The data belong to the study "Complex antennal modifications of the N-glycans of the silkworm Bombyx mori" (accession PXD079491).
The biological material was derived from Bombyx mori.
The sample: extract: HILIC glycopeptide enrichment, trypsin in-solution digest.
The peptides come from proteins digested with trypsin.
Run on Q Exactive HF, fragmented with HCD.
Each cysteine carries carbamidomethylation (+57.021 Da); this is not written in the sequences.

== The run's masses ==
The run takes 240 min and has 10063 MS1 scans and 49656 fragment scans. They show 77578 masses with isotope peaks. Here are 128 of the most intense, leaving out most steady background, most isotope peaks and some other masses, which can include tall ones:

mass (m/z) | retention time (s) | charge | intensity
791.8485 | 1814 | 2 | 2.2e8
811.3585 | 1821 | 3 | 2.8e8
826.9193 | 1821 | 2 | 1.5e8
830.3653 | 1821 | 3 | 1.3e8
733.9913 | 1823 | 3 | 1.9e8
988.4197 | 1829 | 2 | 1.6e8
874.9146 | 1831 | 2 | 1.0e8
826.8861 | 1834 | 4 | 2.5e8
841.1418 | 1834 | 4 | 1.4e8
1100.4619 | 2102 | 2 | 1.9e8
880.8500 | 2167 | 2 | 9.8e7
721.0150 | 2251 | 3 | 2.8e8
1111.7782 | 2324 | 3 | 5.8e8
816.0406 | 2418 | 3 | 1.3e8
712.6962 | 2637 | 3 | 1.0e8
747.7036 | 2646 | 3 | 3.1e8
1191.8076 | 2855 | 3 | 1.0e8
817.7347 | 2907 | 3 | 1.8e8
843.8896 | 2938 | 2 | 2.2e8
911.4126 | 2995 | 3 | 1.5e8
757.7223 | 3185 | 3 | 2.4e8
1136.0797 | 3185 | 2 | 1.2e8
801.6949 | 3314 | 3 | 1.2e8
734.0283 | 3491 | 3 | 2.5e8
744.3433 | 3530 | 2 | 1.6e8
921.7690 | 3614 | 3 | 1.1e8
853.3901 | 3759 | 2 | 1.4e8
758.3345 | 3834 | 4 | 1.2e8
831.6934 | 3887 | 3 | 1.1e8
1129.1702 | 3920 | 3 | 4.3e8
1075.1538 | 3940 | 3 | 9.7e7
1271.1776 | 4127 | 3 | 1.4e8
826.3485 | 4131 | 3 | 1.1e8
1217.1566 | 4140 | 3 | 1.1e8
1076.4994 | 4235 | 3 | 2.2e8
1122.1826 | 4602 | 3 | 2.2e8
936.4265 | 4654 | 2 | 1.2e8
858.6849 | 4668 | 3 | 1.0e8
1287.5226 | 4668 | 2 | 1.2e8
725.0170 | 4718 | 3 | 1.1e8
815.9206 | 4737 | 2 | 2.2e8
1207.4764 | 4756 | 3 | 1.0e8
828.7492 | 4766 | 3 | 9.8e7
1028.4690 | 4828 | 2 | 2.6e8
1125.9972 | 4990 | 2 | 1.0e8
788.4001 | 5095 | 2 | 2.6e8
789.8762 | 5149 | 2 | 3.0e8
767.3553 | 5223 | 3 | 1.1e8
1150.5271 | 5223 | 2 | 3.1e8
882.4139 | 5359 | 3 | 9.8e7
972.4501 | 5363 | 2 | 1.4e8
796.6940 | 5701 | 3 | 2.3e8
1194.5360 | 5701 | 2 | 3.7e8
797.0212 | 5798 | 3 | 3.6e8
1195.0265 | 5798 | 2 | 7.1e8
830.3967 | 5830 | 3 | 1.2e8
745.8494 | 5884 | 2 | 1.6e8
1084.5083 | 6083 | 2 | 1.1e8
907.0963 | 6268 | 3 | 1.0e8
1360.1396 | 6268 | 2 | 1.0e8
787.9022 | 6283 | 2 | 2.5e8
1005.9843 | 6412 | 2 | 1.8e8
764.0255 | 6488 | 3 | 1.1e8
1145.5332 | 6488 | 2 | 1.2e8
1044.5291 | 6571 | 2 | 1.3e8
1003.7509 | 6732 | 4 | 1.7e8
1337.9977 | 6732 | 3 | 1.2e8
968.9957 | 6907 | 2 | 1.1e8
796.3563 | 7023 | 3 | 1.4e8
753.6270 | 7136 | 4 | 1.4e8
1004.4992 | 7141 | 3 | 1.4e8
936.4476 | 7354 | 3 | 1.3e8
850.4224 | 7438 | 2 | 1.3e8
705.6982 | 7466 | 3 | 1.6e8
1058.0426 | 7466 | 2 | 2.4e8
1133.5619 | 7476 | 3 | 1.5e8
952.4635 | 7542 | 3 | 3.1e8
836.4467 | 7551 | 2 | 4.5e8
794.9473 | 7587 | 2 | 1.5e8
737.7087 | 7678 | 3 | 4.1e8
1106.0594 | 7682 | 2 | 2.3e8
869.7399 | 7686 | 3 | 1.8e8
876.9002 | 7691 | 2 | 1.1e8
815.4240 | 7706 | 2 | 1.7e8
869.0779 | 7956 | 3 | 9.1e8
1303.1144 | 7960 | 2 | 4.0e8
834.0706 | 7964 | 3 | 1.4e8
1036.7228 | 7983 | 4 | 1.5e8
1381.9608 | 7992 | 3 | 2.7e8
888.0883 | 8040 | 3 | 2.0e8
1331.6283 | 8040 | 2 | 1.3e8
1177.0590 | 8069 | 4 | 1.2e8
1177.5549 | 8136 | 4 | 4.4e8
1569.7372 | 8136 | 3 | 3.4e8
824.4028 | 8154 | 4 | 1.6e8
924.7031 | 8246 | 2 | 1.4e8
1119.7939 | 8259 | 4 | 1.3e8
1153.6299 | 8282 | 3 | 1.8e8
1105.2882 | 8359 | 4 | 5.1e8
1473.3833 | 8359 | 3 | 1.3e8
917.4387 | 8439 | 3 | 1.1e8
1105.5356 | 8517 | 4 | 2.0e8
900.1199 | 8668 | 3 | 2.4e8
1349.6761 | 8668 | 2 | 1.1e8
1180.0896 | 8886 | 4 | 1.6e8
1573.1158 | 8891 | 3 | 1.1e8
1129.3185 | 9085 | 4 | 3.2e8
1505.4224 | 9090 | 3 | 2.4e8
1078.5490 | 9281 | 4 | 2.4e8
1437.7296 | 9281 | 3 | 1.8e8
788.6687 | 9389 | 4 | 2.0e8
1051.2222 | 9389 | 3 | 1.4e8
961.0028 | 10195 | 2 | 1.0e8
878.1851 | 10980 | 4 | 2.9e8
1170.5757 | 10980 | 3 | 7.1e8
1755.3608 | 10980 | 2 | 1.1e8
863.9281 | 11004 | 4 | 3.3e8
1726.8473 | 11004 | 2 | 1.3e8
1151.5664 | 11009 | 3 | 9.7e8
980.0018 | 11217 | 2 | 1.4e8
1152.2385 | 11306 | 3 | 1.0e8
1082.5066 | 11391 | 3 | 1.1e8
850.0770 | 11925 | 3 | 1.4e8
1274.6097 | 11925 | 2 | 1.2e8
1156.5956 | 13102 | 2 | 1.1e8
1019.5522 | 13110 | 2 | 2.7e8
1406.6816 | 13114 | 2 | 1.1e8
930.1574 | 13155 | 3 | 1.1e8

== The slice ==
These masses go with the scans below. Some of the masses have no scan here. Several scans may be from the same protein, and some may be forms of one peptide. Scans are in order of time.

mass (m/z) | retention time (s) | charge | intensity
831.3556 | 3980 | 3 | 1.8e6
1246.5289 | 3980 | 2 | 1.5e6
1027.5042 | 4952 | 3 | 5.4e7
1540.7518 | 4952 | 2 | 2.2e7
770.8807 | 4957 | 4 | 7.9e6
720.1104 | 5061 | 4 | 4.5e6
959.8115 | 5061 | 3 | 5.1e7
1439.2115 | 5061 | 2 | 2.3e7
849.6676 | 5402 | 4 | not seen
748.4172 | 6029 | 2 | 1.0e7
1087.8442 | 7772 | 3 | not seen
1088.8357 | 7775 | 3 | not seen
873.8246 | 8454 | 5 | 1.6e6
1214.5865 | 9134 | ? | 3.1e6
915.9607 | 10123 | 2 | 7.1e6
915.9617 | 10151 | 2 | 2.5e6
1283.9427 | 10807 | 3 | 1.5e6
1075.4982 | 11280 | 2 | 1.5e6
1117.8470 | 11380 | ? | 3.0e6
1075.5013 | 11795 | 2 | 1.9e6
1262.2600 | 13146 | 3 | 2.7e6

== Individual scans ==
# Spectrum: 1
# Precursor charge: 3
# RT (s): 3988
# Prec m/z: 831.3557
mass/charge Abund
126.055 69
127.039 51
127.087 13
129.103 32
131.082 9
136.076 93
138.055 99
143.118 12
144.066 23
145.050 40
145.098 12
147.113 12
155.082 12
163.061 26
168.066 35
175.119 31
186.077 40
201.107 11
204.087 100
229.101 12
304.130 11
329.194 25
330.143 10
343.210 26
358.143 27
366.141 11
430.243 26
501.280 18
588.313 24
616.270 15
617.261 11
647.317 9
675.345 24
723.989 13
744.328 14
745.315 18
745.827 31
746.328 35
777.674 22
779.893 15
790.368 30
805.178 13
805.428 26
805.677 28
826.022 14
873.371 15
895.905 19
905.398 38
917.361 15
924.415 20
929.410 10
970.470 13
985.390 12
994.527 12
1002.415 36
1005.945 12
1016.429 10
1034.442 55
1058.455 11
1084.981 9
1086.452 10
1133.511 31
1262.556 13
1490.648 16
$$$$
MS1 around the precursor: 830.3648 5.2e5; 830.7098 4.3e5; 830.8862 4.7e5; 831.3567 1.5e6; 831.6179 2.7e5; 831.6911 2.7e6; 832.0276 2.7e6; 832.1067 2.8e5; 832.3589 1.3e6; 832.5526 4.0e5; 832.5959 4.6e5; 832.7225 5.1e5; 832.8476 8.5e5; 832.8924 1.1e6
Peptide call: NSQSEAQQEPMEVEDDSSASPAR
How sure: very high
Other candidates: none found
Fragment ions: 1034.442: y10, 905.398: y9, 1002.415: b9, 746.328: y14 2+ M+1, 745.827: y14 2+, 175.119: y1, 1133.511: y11, 790.368: y8, 358.143: int(EPM), 343.210: y3, 430.243: y4, 675.345: y7, 588.313: y6, 501.280: y5, 745.315: b7, 1490.648: y14, 873.371: b8, 1262.556: y12, 985.390: b9-NH3, 929.410: y17-H2O 2+, 1016.429: y10-H2O, 330.143: b3

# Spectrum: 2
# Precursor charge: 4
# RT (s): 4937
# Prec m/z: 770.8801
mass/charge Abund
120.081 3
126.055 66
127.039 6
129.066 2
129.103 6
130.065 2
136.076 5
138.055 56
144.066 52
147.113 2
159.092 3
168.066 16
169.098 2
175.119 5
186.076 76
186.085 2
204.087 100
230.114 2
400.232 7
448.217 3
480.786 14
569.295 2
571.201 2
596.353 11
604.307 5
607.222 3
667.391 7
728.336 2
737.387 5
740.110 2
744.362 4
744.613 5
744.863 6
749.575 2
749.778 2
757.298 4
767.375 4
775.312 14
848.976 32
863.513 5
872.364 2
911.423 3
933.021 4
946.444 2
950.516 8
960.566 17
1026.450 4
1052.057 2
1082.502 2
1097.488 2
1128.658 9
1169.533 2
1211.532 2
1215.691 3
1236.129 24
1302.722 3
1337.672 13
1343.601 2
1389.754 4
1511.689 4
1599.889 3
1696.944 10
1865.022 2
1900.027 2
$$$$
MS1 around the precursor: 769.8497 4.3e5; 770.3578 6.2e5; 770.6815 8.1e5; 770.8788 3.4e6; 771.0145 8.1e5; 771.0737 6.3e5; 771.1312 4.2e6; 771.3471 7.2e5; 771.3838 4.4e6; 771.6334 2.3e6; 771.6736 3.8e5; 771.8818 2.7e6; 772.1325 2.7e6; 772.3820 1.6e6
Peptide call: ESSSTDPAPPLSSSPAPPVAPVPQR plus O-linked sugar of composition HexNAc3 (+609.238 Da), site not determined
How sure: high
Other candidates: none found
Fragment ions: 204.087: HexNAc, 186.076: HexNAc-H2O, 138.055: HexNAc fragment, 144.066: HexNAc fragment, 848.976: y17 2+, 1236.129: Y0 2+, 960.566: y9, 168.066: HexNAc-2H2O, 480.786: y9 2+, 775.312: b8, 1337.672: Y1 2+, 596.353: y5, 1696.944: y17, 1128.658: y11, 667.391: y6, 400.232: y3, 175.119: y1, 863.513: y8, 933.021: y19 2+, 1511.689: b16, 757.298: b8-H2O, 1389.754: y14, 607.222: b6, 1302.722: y13, 1215.691: y12, 1599.889: y16, 1082.502: b11, 1343.601: b14, 1865.022: y19, 569.295: int(PPLSSS), 169.098: int(PA), 1169.533: b12, 872.364: b9

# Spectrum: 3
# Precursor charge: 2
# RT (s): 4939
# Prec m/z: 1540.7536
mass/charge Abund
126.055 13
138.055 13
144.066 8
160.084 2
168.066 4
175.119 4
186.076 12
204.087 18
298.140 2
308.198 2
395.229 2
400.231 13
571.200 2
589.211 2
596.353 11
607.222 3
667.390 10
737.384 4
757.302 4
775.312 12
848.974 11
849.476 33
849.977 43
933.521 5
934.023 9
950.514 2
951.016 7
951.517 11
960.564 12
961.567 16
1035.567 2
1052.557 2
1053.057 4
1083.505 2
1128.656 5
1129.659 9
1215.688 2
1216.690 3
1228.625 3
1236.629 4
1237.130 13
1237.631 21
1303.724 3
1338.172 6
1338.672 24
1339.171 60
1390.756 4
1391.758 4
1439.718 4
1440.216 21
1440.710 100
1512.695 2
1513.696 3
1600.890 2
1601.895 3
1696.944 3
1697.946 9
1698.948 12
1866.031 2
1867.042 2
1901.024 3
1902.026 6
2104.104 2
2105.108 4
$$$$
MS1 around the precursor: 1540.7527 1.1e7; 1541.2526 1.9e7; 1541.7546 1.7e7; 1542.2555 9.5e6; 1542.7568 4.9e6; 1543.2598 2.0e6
Peptide call: no peptide assigned

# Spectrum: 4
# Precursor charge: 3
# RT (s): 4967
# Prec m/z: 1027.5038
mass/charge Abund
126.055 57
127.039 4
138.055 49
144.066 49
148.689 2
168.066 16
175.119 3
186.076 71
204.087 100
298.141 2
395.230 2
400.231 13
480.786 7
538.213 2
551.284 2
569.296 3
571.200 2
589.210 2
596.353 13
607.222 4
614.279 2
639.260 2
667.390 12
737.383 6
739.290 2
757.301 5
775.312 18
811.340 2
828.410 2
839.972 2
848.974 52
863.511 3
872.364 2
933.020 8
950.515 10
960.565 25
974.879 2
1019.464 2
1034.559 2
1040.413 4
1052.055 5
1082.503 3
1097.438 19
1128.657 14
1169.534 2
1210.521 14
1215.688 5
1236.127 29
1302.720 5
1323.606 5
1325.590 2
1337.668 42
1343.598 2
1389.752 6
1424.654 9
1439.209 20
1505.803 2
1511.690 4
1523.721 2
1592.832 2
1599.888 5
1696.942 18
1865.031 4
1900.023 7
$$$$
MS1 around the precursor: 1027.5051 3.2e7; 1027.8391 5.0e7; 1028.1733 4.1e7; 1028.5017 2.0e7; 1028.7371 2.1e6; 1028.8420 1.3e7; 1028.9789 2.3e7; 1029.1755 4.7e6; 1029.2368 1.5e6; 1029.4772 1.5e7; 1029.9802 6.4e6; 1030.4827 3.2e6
Peptide call: ESSSTDPAPPLSSSPAPPVAPVPQR with O-linked sugar of composition HexNAc3 (+609.238 Da); the site is not settled
How sure: high
Other candidates: none found
Fragment ions: 204.087: HexNAc, 186.076: HexNAc-H2O, 848.974: y17 2+, 138.055: HexNAc fragment, 144.066: HexNAc fragment, 1337.668: Y1 2+, 1236.127: Y0 2+, 960.565: y9, 1696.942: y17, 775.312: b8, 168.066: HexNAc-2H2O, 1128.657: y11, 400.231: y3, 596.353: y5, 667.390: y6, 933.020: y19 2+, 480.786: y9 2+, 1389.752: y14, 757.301: b8-H2O, 1215.688: y12, 1302.720: y13, 1599.888: y16, 1511.690: b16, 1865.031: y19, 607.222: b6, 863.511: y8, 1082.503: b11, 569.296: int(PPLSSS), 175.119: y1, 1169.534: b12, 1343.598: b14, 395.230: int(PPLS), 589.210: b6-H2O, 872.364: b9, 839.972: y17-H2O 2+, 1325.590: b14-H2O

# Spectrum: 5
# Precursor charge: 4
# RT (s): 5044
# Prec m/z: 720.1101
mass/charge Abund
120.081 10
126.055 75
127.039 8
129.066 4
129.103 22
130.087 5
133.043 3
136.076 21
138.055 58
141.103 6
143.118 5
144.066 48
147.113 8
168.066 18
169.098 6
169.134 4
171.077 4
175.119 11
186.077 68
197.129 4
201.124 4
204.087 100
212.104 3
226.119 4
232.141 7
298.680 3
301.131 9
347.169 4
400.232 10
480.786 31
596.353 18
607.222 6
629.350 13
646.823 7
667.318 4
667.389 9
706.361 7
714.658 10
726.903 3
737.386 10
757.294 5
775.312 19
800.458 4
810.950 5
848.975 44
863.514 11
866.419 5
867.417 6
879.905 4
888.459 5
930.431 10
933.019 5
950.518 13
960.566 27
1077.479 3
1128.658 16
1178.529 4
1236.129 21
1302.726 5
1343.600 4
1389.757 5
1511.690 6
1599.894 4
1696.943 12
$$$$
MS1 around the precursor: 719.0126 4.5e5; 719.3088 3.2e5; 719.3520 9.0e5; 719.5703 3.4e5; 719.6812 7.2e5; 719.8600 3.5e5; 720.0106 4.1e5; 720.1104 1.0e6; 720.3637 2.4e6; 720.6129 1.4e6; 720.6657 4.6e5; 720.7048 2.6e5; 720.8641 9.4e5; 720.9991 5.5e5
Peptide call: ESSSTDPAPPLSSSPAPPVAPVPQR, carrying O-linked sugar of composition HexNAc2 (+406.159 Da) at an undetermined site
How sure: high
Other candidates: none found
Fragment ions: 204.087: HexNAc, 186.077: HexNAc-H2O, 138.055: HexNAc fragment, 144.066: HexNAc fragment, 848.975: y17 2+, 480.786: y9 2+, 960.566: y9, 1236.129: Y0 2+, 775.312: b8, 168.066: HexNAc-2H2O, 596.353: y5, 1128.658: y11, 1696.943: y17, 175.119: y1, 863.514: y8, 400.232: y3, 667.389: y6, 169.098: int(PA), 1511.690: b16, 607.222: b6, 141.103: int(PA-CO), 933.019: y19 2+, 1302.726: y13, 1389.757: y14, 169.134: int(PV-CO), 197.129: int(PV), 201.124: int(LS), 226.119: int(PQ), 1343.600: b14, 1599.894: y16, 298.680: y5 2+

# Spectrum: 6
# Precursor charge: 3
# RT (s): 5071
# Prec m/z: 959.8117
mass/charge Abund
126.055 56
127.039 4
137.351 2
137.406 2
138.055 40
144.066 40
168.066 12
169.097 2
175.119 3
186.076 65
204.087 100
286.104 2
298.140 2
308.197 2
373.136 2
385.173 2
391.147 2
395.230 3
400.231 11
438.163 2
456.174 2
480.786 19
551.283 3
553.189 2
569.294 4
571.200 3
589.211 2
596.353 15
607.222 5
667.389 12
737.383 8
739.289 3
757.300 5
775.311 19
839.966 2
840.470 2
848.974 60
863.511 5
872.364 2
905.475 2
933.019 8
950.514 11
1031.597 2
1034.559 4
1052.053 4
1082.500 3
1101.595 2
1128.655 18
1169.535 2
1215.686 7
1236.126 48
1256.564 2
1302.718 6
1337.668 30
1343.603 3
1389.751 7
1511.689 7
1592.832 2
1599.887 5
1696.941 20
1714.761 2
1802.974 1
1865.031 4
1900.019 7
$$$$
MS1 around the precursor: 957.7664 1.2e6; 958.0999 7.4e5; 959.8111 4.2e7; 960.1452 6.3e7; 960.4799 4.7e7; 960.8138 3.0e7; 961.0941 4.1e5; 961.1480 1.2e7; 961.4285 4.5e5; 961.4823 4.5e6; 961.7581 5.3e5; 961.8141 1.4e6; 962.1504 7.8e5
Peptide call: ESSSTDPAPPLSSSPAPPVAPVPQR, carrying O-linked sugar of composition HexNAc2 (+406.159 Da) at an undetermined site
How sure: high
Other candidates: none found
Fragment ions: 204.087: HexNAc, 186.076: HexNAc-H2O, 848.974: y17 2+, 1236.126: Y0 2+, 138.055: HexNAc fragment, 144.066: HexNAc fragment, 1337.668: Y1 2+, 1696.941: y17, 775.311: b8, 480.786: y9 2+, 1128.655: y11, 596.353: y5, 168.066: HexNAc-2H2O, 667.389: y6, 400.231: y3, 933.019: y19 2+, 1389.751: y14, 1215.686: y12, 1511.689: b16, 1302.718: y13, 863.511: y8, 1599.887: y16, 757.300: b8-H2O, 607.222: b6, 1865.031: y19, 569.294: int(PPLSSS), 1082.500: b11, 175.119: y1, 1343.603: b14, 395.230: int(PPLS), 840.470: y17-H2O 2+ M+1, 169.097: int(PA), 589.211: b6-H2O, 373.136: b4-H2O, 308.197: int(PPL), 1169.535: b12, 839.966: y17-H2O 2+, 1031.597: y10, 385.173: int(TDPA), 391.147: b4, 1256.564: b13, 872.364: b9, 286.104: b3-H2O

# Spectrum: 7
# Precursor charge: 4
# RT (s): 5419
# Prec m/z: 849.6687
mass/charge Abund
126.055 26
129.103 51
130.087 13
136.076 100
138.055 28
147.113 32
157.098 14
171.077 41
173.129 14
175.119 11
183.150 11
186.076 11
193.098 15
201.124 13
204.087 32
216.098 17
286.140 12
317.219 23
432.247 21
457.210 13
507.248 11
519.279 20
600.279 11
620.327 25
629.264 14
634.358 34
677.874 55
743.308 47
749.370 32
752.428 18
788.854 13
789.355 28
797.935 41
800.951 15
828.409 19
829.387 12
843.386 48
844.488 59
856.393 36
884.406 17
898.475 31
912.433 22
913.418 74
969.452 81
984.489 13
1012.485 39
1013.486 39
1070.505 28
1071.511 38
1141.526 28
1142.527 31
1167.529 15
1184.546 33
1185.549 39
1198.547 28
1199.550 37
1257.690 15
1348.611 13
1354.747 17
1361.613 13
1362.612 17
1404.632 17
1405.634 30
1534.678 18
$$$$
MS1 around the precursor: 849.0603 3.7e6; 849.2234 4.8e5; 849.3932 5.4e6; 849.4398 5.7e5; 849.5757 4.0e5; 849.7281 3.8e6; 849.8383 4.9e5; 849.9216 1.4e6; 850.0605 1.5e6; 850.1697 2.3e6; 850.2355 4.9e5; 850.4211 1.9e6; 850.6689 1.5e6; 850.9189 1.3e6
Peptide call: unassigned

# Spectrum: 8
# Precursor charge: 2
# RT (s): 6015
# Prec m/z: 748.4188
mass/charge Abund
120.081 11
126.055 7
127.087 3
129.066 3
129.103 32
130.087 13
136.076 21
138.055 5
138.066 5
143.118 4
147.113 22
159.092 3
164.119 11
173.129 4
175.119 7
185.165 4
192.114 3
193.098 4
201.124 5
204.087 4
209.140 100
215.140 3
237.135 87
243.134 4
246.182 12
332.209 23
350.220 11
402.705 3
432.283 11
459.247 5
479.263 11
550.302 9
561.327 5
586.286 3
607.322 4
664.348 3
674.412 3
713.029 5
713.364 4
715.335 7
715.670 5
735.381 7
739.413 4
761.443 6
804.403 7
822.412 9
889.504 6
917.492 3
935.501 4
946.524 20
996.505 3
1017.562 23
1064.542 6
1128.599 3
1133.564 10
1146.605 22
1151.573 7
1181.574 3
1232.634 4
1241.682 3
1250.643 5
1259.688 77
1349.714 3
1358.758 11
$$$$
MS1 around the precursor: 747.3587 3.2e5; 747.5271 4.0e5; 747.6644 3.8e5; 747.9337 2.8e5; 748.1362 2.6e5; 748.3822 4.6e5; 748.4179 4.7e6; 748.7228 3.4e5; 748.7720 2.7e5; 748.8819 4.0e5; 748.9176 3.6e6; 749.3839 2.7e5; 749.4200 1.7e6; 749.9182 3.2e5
Peptide call: HVLEAGGASLESVVK
How sure: very high
Other candidates: none found
Fragment ions: 209.140: a2, 237.135: b2, 1259.688: y13, 129.103: y1-H2O, 332.209: b3-H2O, 1017.562: y11, 147.113: y1, 1146.605: y12, 946.524: y10, 130.087: y1-NH3, 246.182: y2, 1358.758: y14, 350.220: b3, 479.263: b4, 432.283: y4, 1133.564: b12-H2O, 822.412: b9, 550.302: b5, 735.381: b8, 1151.573: b12, 804.403: b9-H2O, 1064.542: b11, 889.504: y9, 761.443: y7, 561.327: y5, 201.124: int(SL), 1250.643: b13, 459.247: b10-H2O 2+, 739.413: precursor-H2O 2+, 1232.634: b13-H2O, 173.129: int(SL-CO), 935.501: b10, 607.322: b6, 243.134: int(LE), 402.705: b9-H2O 2+, 215.140: int(LE-CO), 664.348: b7, 1349.714: b14, 1128.599: y12-H2O, 674.412: y6, 1241.682: y13-H2O, 129.066: int(AG), 917.492: b10-H2O

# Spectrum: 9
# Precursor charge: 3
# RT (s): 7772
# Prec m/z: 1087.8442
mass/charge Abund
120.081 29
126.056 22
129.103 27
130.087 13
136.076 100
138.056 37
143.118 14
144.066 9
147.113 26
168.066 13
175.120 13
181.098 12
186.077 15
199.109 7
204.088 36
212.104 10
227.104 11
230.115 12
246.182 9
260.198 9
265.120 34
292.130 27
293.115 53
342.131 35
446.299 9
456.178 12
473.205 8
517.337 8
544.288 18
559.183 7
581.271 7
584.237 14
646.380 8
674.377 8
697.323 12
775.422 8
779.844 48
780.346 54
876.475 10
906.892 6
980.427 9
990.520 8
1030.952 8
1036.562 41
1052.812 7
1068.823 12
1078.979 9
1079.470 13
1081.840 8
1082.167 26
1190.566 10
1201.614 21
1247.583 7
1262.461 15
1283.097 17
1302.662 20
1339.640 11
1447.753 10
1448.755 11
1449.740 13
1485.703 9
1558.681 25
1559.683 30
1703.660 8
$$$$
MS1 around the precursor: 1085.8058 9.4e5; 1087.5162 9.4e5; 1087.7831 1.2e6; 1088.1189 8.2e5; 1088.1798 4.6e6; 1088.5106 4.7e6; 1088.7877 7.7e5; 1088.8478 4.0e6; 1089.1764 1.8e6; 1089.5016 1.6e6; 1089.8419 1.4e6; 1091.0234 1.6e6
Peptide call: YEYQIADGTHVGEEGYFTNPNTEEASLVK
How sure: very high
Other candidates: none found
Fragment ions: 136.076: imm. Y, 293.115: b2, 265.120: a2, 120.081: imm. F, 292.130: int(YQ), 129.103: y1-H2O, 1082.167: precursor-NH3 3+, 147.113: y1, 1201.614: y11, 1302.662: y12, 544.288: y10 2+, 1283.097: y24 2+, 584.237: b4, 130.087: y1-NH3, 1449.740: y13, 1079.470: b19-NH3 2+, 456.178: b3, 697.323: b5, 1339.640: y25 2+, 212.104: int(NP), 876.475: y8, 246.182: y2, 446.299: y4, 980.427: b17 2+, 646.380: y6, 517.337: y5, 990.520: y9, 775.422: y7, 1030.952: b18 2+, 1081.840: precursor-H2O 3+, 1247.583: y23 2+, 906.892: b16 2+

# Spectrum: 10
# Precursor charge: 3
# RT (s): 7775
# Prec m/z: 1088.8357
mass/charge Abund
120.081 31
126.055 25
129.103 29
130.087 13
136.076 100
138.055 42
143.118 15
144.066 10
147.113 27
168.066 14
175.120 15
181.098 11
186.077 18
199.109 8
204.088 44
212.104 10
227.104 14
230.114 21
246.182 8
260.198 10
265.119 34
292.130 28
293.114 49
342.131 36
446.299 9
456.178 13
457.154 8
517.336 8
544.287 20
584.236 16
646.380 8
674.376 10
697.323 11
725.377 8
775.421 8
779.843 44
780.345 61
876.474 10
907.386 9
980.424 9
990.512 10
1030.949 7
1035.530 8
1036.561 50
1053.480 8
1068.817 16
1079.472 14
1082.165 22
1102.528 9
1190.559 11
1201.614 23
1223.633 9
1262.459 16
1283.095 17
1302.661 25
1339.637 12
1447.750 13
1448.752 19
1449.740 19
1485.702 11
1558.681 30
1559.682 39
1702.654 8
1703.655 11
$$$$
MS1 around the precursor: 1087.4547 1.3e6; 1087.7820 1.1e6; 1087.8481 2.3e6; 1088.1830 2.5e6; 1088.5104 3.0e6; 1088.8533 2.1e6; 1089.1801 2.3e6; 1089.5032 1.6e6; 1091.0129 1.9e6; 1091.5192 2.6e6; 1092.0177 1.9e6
Peptide call: YEYQIADGTHVGEEGYFTNPNTEEASLVK at M+3
How sure: very high
Other candidates: none found
Fragment ions: 136.076: imm. Y, 293.114: b2, 265.119: a2, 120.081: imm. F, 129.103: y1-H2O, 292.130: int(YQ), 147.113: y1, 1302.661: y12, 1201.614: y11, 1082.165: precursor-NH3 3+, 544.287: y10 2+, 1449.740: y13, 1283.095: y24 2+, 584.236: b4, 456.178: b3, 130.087: y1-NH3, 1339.637: y25 2+, 697.323: b5, 212.104: int(NP), 990.512: y9, 876.474: y8, 980.424: b17 2+, 446.299: y4, 775.421: y7, 517.336: y5, 646.380: y6, 246.182: y2, 1030.949: b18 2+

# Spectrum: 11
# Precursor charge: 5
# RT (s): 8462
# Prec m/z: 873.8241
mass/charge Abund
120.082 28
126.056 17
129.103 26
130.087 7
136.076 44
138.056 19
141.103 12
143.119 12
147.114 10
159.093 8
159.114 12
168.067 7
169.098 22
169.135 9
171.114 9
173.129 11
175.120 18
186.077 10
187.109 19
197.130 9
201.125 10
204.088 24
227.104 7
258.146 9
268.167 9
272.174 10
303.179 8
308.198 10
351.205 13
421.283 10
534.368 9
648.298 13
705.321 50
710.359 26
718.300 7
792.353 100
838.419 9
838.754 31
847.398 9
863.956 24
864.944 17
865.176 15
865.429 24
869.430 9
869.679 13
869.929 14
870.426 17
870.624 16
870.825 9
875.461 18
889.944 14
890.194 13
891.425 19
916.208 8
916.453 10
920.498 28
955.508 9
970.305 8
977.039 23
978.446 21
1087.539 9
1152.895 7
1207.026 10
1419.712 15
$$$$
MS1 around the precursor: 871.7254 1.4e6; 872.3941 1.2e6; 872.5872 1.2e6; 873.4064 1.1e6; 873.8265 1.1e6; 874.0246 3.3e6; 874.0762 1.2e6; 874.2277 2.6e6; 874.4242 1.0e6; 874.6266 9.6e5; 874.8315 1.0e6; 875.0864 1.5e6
Peptide call: LFHDQKPDNPNLPPLLLPEYDKEEATDEQSVSGSEEQR
How sure: high
Other candidates: none found
Fragment ions: 792.353: y7, 705.321: y6, 136.076: imm. Y, 120.082: imm. F, 920.498: b16 2+, 710.359: b12 2+, 863.956: b15 2+, 977.039: b17 2+, 169.098: int(SV-H2O), 978.446: y9, 891.425: y8, 187.109: int(SV), 175.120: y1, 870.426: precursor-NH3 5+, 870.624: precursor-NH3 5+ M+1, 1419.712: b12, 648.298: y5, 159.114: int(SV-CO), 308.198: int(LPP), 1207.026: y21 2+, 421.283: int(LPPL), 870.825: precursor-NH3 5+ M+2, 534.368: int(PPLLL), 258.146: int(KE), 303.179: y2, 227.104: int(PE)

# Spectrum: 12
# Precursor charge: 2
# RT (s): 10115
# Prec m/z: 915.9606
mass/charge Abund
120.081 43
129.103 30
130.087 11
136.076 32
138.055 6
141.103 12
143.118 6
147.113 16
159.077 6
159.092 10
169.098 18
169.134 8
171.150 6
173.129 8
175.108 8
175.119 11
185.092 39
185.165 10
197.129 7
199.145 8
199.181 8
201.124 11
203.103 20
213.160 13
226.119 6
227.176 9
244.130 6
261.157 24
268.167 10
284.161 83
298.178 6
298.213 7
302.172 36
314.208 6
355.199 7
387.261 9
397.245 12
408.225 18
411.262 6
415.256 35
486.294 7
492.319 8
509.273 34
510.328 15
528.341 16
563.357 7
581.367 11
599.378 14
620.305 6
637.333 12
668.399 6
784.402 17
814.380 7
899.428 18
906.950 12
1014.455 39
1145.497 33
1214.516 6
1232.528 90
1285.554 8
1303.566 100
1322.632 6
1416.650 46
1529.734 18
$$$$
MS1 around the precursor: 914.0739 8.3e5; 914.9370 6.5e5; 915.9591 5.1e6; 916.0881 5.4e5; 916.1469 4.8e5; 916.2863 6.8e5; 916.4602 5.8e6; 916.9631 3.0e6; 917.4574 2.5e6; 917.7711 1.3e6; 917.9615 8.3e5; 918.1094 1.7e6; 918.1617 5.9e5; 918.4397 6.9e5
Peptide call: TTVLLASMDDFQTFNK
How sure: very high
Other candidates: none found
Fragment ions: 1303.566: y11, 1232.528: y10, 284.161: b3-H2O, 1416.650: y12, 120.081: imm. F, 1014.455: y8, 185.092: b2-H2O, 302.172: b3, 415.256: b4, 509.273: y4, 1145.497: y9, 129.103: y1-H2O, 261.157: y2, 203.103: b2, 1529.734: y13, 899.428: y7, 408.225: y3, 784.402: y6, 528.341: b5, 147.113: y1, 510.328: b5-H2O, 599.378: b6, 213.160: int(VL), 906.950: precursor-H2O 2+, 637.333: y5, 397.245: b4-H2O, 581.367: b6-H2O, 130.087: y1-NH3, 201.124: int(TV), 185.165: int(VL-CO), 227.176: int(LL), 387.261: a4, 199.181: int(LL-CO), 175.108: a2, 1285.554: y11-H2O, 173.129: int(TV-CO), 298.213: int(LLA), 244.130: y2-NH3, 668.399: b7-H2O, 1214.516: y10-H2O, 159.077: int(AS), 314.208: int(TVL), 620.305: y5-NH3, 1322.632: b12

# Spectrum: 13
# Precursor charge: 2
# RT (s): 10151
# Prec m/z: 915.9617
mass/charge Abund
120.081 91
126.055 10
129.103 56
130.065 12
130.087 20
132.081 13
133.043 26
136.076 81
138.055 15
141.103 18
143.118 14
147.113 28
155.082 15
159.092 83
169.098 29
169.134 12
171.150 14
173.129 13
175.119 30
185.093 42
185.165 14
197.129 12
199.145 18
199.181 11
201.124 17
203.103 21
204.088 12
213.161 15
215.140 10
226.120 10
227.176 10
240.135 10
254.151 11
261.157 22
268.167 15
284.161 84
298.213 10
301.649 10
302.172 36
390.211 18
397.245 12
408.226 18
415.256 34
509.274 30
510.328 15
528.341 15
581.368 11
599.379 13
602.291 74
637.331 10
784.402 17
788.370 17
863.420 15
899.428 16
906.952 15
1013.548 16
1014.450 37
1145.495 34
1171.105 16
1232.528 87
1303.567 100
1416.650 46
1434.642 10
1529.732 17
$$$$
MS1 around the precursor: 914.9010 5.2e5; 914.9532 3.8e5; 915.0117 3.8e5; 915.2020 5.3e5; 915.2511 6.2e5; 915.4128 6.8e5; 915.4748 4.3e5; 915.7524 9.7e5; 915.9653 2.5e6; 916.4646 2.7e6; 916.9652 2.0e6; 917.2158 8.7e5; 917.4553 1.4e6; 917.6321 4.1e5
Same precursor as scan 12. The peaks in common include that scan's y6, y7, y8, y9, y10, y11, y12 and y13.
Peptide call: TTVLLASMDDFQTFNK
How sure: very high
Other candidates: none found
Fragment ions: 1303.567: y11, 120.081: imm. F, 1232.528: y10, 284.161: b3-H2O, 129.103: y1-H2O, 1416.650: y12, 185.093: b2-H2O, 1014.450: y8, 302.172: b3, 415.256: b4, 1145.495: y9, 509.274: y4, 147.113: y1, 261.157: y2, 203.103: b2, 130.087: y1-NH3, 408.226: y3, 201.124: int(TV), 784.402: y6, 1529.732: y13, 899.428: y7, 906.952: precursor-H2O 2+, 510.328: b5-H2O, 528.341: b5, 213.161: int(VL), 185.165: int(VL-CO), 599.379: b6, 173.129: int(TV-CO), 397.245: b4-H2O, 581.368: b6-H2O, 199.181: int(LL-CO), 637.331: y5, 227.176: int(LL), 298.213: int(LLA)

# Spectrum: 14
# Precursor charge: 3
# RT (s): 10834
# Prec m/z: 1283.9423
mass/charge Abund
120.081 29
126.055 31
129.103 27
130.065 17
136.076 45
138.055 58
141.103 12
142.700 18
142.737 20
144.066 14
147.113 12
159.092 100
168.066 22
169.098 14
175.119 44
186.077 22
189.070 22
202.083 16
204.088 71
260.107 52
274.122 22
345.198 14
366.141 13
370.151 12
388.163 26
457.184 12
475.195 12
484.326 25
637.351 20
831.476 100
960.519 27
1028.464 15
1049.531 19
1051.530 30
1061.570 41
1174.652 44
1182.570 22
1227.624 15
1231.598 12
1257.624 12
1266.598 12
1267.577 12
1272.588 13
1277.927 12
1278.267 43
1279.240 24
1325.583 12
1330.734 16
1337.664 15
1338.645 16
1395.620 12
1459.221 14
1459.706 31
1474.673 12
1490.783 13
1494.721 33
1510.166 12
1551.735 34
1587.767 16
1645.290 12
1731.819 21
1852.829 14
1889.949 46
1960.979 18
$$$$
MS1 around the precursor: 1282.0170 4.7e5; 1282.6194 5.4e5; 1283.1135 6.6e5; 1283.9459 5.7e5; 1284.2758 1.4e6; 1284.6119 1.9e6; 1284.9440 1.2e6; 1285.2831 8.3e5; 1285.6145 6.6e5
Peptide call: NSWSSNWANEGYGWLHAPSNTCGVLTEPSYPVLR
How sure: very high
Other candidates: none found
Fragment ions: 831.476: y7, 159.092: imm. W, 1889.949: y17, 136.076: imm. Y, 1174.652: y10, 175.119: y1, 1278.267: precursor-NH3 3+, 1061.570: y9, 1494.721: y27 2+, 960.519: y8, 388.163: b3, 484.326: y4, 274.122: int(SW), 1731.819: y31 2+, 1049.531: y19 2+, 1960.979: y18, 202.083: b2, 1330.734: y12, 1587.767: y28 2+, 1337.664: y24 2+, 1227.624: y22 2+, 169.098: int(AP), 1490.783: y13, 475.195: b4, 370.151: b3-H2O, 1510.166: b27 2+, 1277.927: precursor-H2O 3+, 141.103: int(AP-CO), 457.184: b4-H2O
Probable co-eluting peptide: MGAISQSNINLAGSHCGVSIGEDGPSQMGLEDLAMFR, charge 3, m/z 1283.94; its peaks: 189.070: b2, 260.107: b3, 637.351: y5, 1051.530: y9, 1182.570: y10, 1257.624: b13, 1551.735: y14, 1852.829: y17

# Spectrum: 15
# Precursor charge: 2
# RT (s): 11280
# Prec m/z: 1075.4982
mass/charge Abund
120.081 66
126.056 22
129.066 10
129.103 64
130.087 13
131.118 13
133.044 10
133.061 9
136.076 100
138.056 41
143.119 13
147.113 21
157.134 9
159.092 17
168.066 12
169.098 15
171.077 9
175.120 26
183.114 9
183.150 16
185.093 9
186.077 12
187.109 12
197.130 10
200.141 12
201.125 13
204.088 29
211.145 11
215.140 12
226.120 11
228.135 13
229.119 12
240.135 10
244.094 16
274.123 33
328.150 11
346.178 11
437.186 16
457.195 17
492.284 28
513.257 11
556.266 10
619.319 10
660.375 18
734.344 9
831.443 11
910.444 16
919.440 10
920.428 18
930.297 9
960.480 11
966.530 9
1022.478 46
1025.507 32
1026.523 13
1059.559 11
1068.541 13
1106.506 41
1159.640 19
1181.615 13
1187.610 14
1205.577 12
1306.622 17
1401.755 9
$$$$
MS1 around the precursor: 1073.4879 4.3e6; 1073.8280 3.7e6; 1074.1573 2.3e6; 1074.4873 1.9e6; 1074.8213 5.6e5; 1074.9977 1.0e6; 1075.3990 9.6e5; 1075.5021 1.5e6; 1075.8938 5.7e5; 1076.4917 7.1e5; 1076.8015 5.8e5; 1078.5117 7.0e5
Peptide call: SDYTETFTVWWDASSGAAR
How sure: high
Other candidates: none found
Fragment ions: 136.076: imm. Y, 120.081: imm. F, 1106.506: y10, 175.120: y1, 920.428: y9, 159.092: imm. W, 1306.622: y12, 1205.577: y11, 619.319: y7, 734.344: y8

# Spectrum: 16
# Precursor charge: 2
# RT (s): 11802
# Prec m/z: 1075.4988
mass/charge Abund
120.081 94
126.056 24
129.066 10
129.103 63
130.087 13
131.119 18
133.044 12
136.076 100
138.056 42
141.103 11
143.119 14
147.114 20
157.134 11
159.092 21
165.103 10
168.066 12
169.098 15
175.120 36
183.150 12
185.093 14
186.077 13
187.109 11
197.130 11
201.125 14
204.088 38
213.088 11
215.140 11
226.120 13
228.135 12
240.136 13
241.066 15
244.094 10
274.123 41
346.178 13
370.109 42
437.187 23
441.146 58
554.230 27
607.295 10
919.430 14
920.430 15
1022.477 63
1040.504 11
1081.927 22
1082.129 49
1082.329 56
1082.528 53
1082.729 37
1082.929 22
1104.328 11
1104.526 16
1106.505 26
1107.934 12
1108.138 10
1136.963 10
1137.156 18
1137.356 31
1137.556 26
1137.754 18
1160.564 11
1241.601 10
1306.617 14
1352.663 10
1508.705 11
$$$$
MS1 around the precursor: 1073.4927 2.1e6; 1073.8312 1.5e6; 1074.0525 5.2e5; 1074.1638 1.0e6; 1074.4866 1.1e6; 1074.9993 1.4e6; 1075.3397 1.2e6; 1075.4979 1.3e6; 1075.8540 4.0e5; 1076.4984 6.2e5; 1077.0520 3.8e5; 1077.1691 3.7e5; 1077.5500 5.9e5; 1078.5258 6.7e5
Same precursor as scan 15, but 9 min later. Recurring here: scan 15's y1, y9, y10 and y12.
Peptide call: SDYTETFTVWWDASSGAAR
How sure: low
Other candidates: none found
Fragment ions: 136.076: imm. Y, 120.081: imm. F, 175.120: y1, 1106.505: y10, 159.092: imm. W, 920.430: y9, 1306.617: y12

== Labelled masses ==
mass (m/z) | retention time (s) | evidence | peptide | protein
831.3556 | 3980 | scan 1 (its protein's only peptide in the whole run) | NSQSEAQQEPMEVEDDSSASPAR | Ubiquitin conjugation factor E4 B (A0A8R2ALX6) (rests on one peptide)
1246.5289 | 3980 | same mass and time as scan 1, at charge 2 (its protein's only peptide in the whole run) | NSQSEAQQEPMEVEDDSSASPAR | Ubiquitin conjugation factor E4 B (A0A8R2ALX6) (rests on one peptide)
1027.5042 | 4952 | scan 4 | ESSSTDPAPPLSSSPAPPVAPVPQR + O-linked sugar of composition HexNAc3 (+609.238 Da) (site open) | Peptidase C1A papain C-terminal domain-containing protein (A0A8R1WHM5)
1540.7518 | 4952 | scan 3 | not assigned | -
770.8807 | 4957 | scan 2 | ESSSTDPAPPLSSSPAPPVAPVPQR with O-linked sugar of composition HexNAc3 (+609.238 Da) (unlocalised) | Peptidase C1A papain C-terminal domain-containing protein (A0A8R1WHM5)
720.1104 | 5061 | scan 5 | ESSSTDPAPPLSSSPAPPVAPVPQR + O-linked sugar of composition HexNAc2 (+406.159 Da) (site open) | Peptidase C1A papain C-terminal domain-containing protein (A0A8R1WHM5)
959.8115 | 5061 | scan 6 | ESSSTDPAPPLSSSPAPPVAPVPQR with O-linked sugar of composition HexNAc2 (+406.159 Da) (unlocalised) | Peptidase C1A papain C-terminal domain-containing protein (A0A8R1WHM5)
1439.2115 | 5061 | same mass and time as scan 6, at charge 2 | ESSSTDPAPPLSSSPAPPVAPVPQR with O-linked sugar of composition HexNAc2 (+406.159 Da); the site is not settled | Peptidase C1A papain C-terminal domain-containing protein (A0A8R1WHM5)
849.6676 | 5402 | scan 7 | not assigned | -
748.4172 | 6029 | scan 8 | HVLEAGGASLESVVK | Uncharacterized protein (A0A8R1WKD7)
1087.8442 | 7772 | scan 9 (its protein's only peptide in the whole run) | YEYQIADGTHVGEEGYFTNPNTEEASLVK | BmorCPR21 (rests on one peptide)
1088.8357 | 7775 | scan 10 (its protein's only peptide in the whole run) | YEYQIADGTHVGEEGYFTNPNTEEASLVK at M+3 | BmorCPR21 (rests on one peptide)
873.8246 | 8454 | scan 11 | LFHDQKPDNPNLPPLLLPEYDKEEATDEQSVSGSEEQR | Peptidase C1A papain C-terminal domain-containing protein (A0A8R1WHM5)
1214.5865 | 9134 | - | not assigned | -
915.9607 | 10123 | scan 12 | TTVLLASMDDFQTFNK | Uncharacterized protein (A0A8R1WKD7)
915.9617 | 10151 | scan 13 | TTVLLASMDDFQTFNK | Uncharacterized protein (A0A8R1WKD7)
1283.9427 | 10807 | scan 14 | NSWSSNWANEGYGWLHAPSNTCGVLTEPSYPVLR | Peptidase C1A papain C-terminal domain-containing protein (A0A8R1WHM5)
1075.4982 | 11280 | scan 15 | SDYTETFTVWWDASSGAAR | Peptidase C1A papain C-terminal domain-containing protein (A0A8R1WHM5)
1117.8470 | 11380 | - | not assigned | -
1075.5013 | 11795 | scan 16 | SDYTETFTVWWDASSGAAR (uncertain) | Peptidase C1A papain C-terminal domain-containing protein (A0A8R1WHM5), if the peptide is right
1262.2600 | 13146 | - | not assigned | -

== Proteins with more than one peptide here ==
- Scans 2, 4, 5, 6, 11, 14 and 15: 4 peptides of Peptidase C1A papain C-terminal domain-containing protein (A0A8R1WHM5). These scans cover residues 188-225, 259-277, 739-772 and 782-806 of its 820 residues. Scan 16 may belong here too.
- Scans 8, 12 and 13: 2 peptides of Uncharacterized protein (101738412, A0A8R1WKD7). These scans cover residues 88-118 of its 168 residues.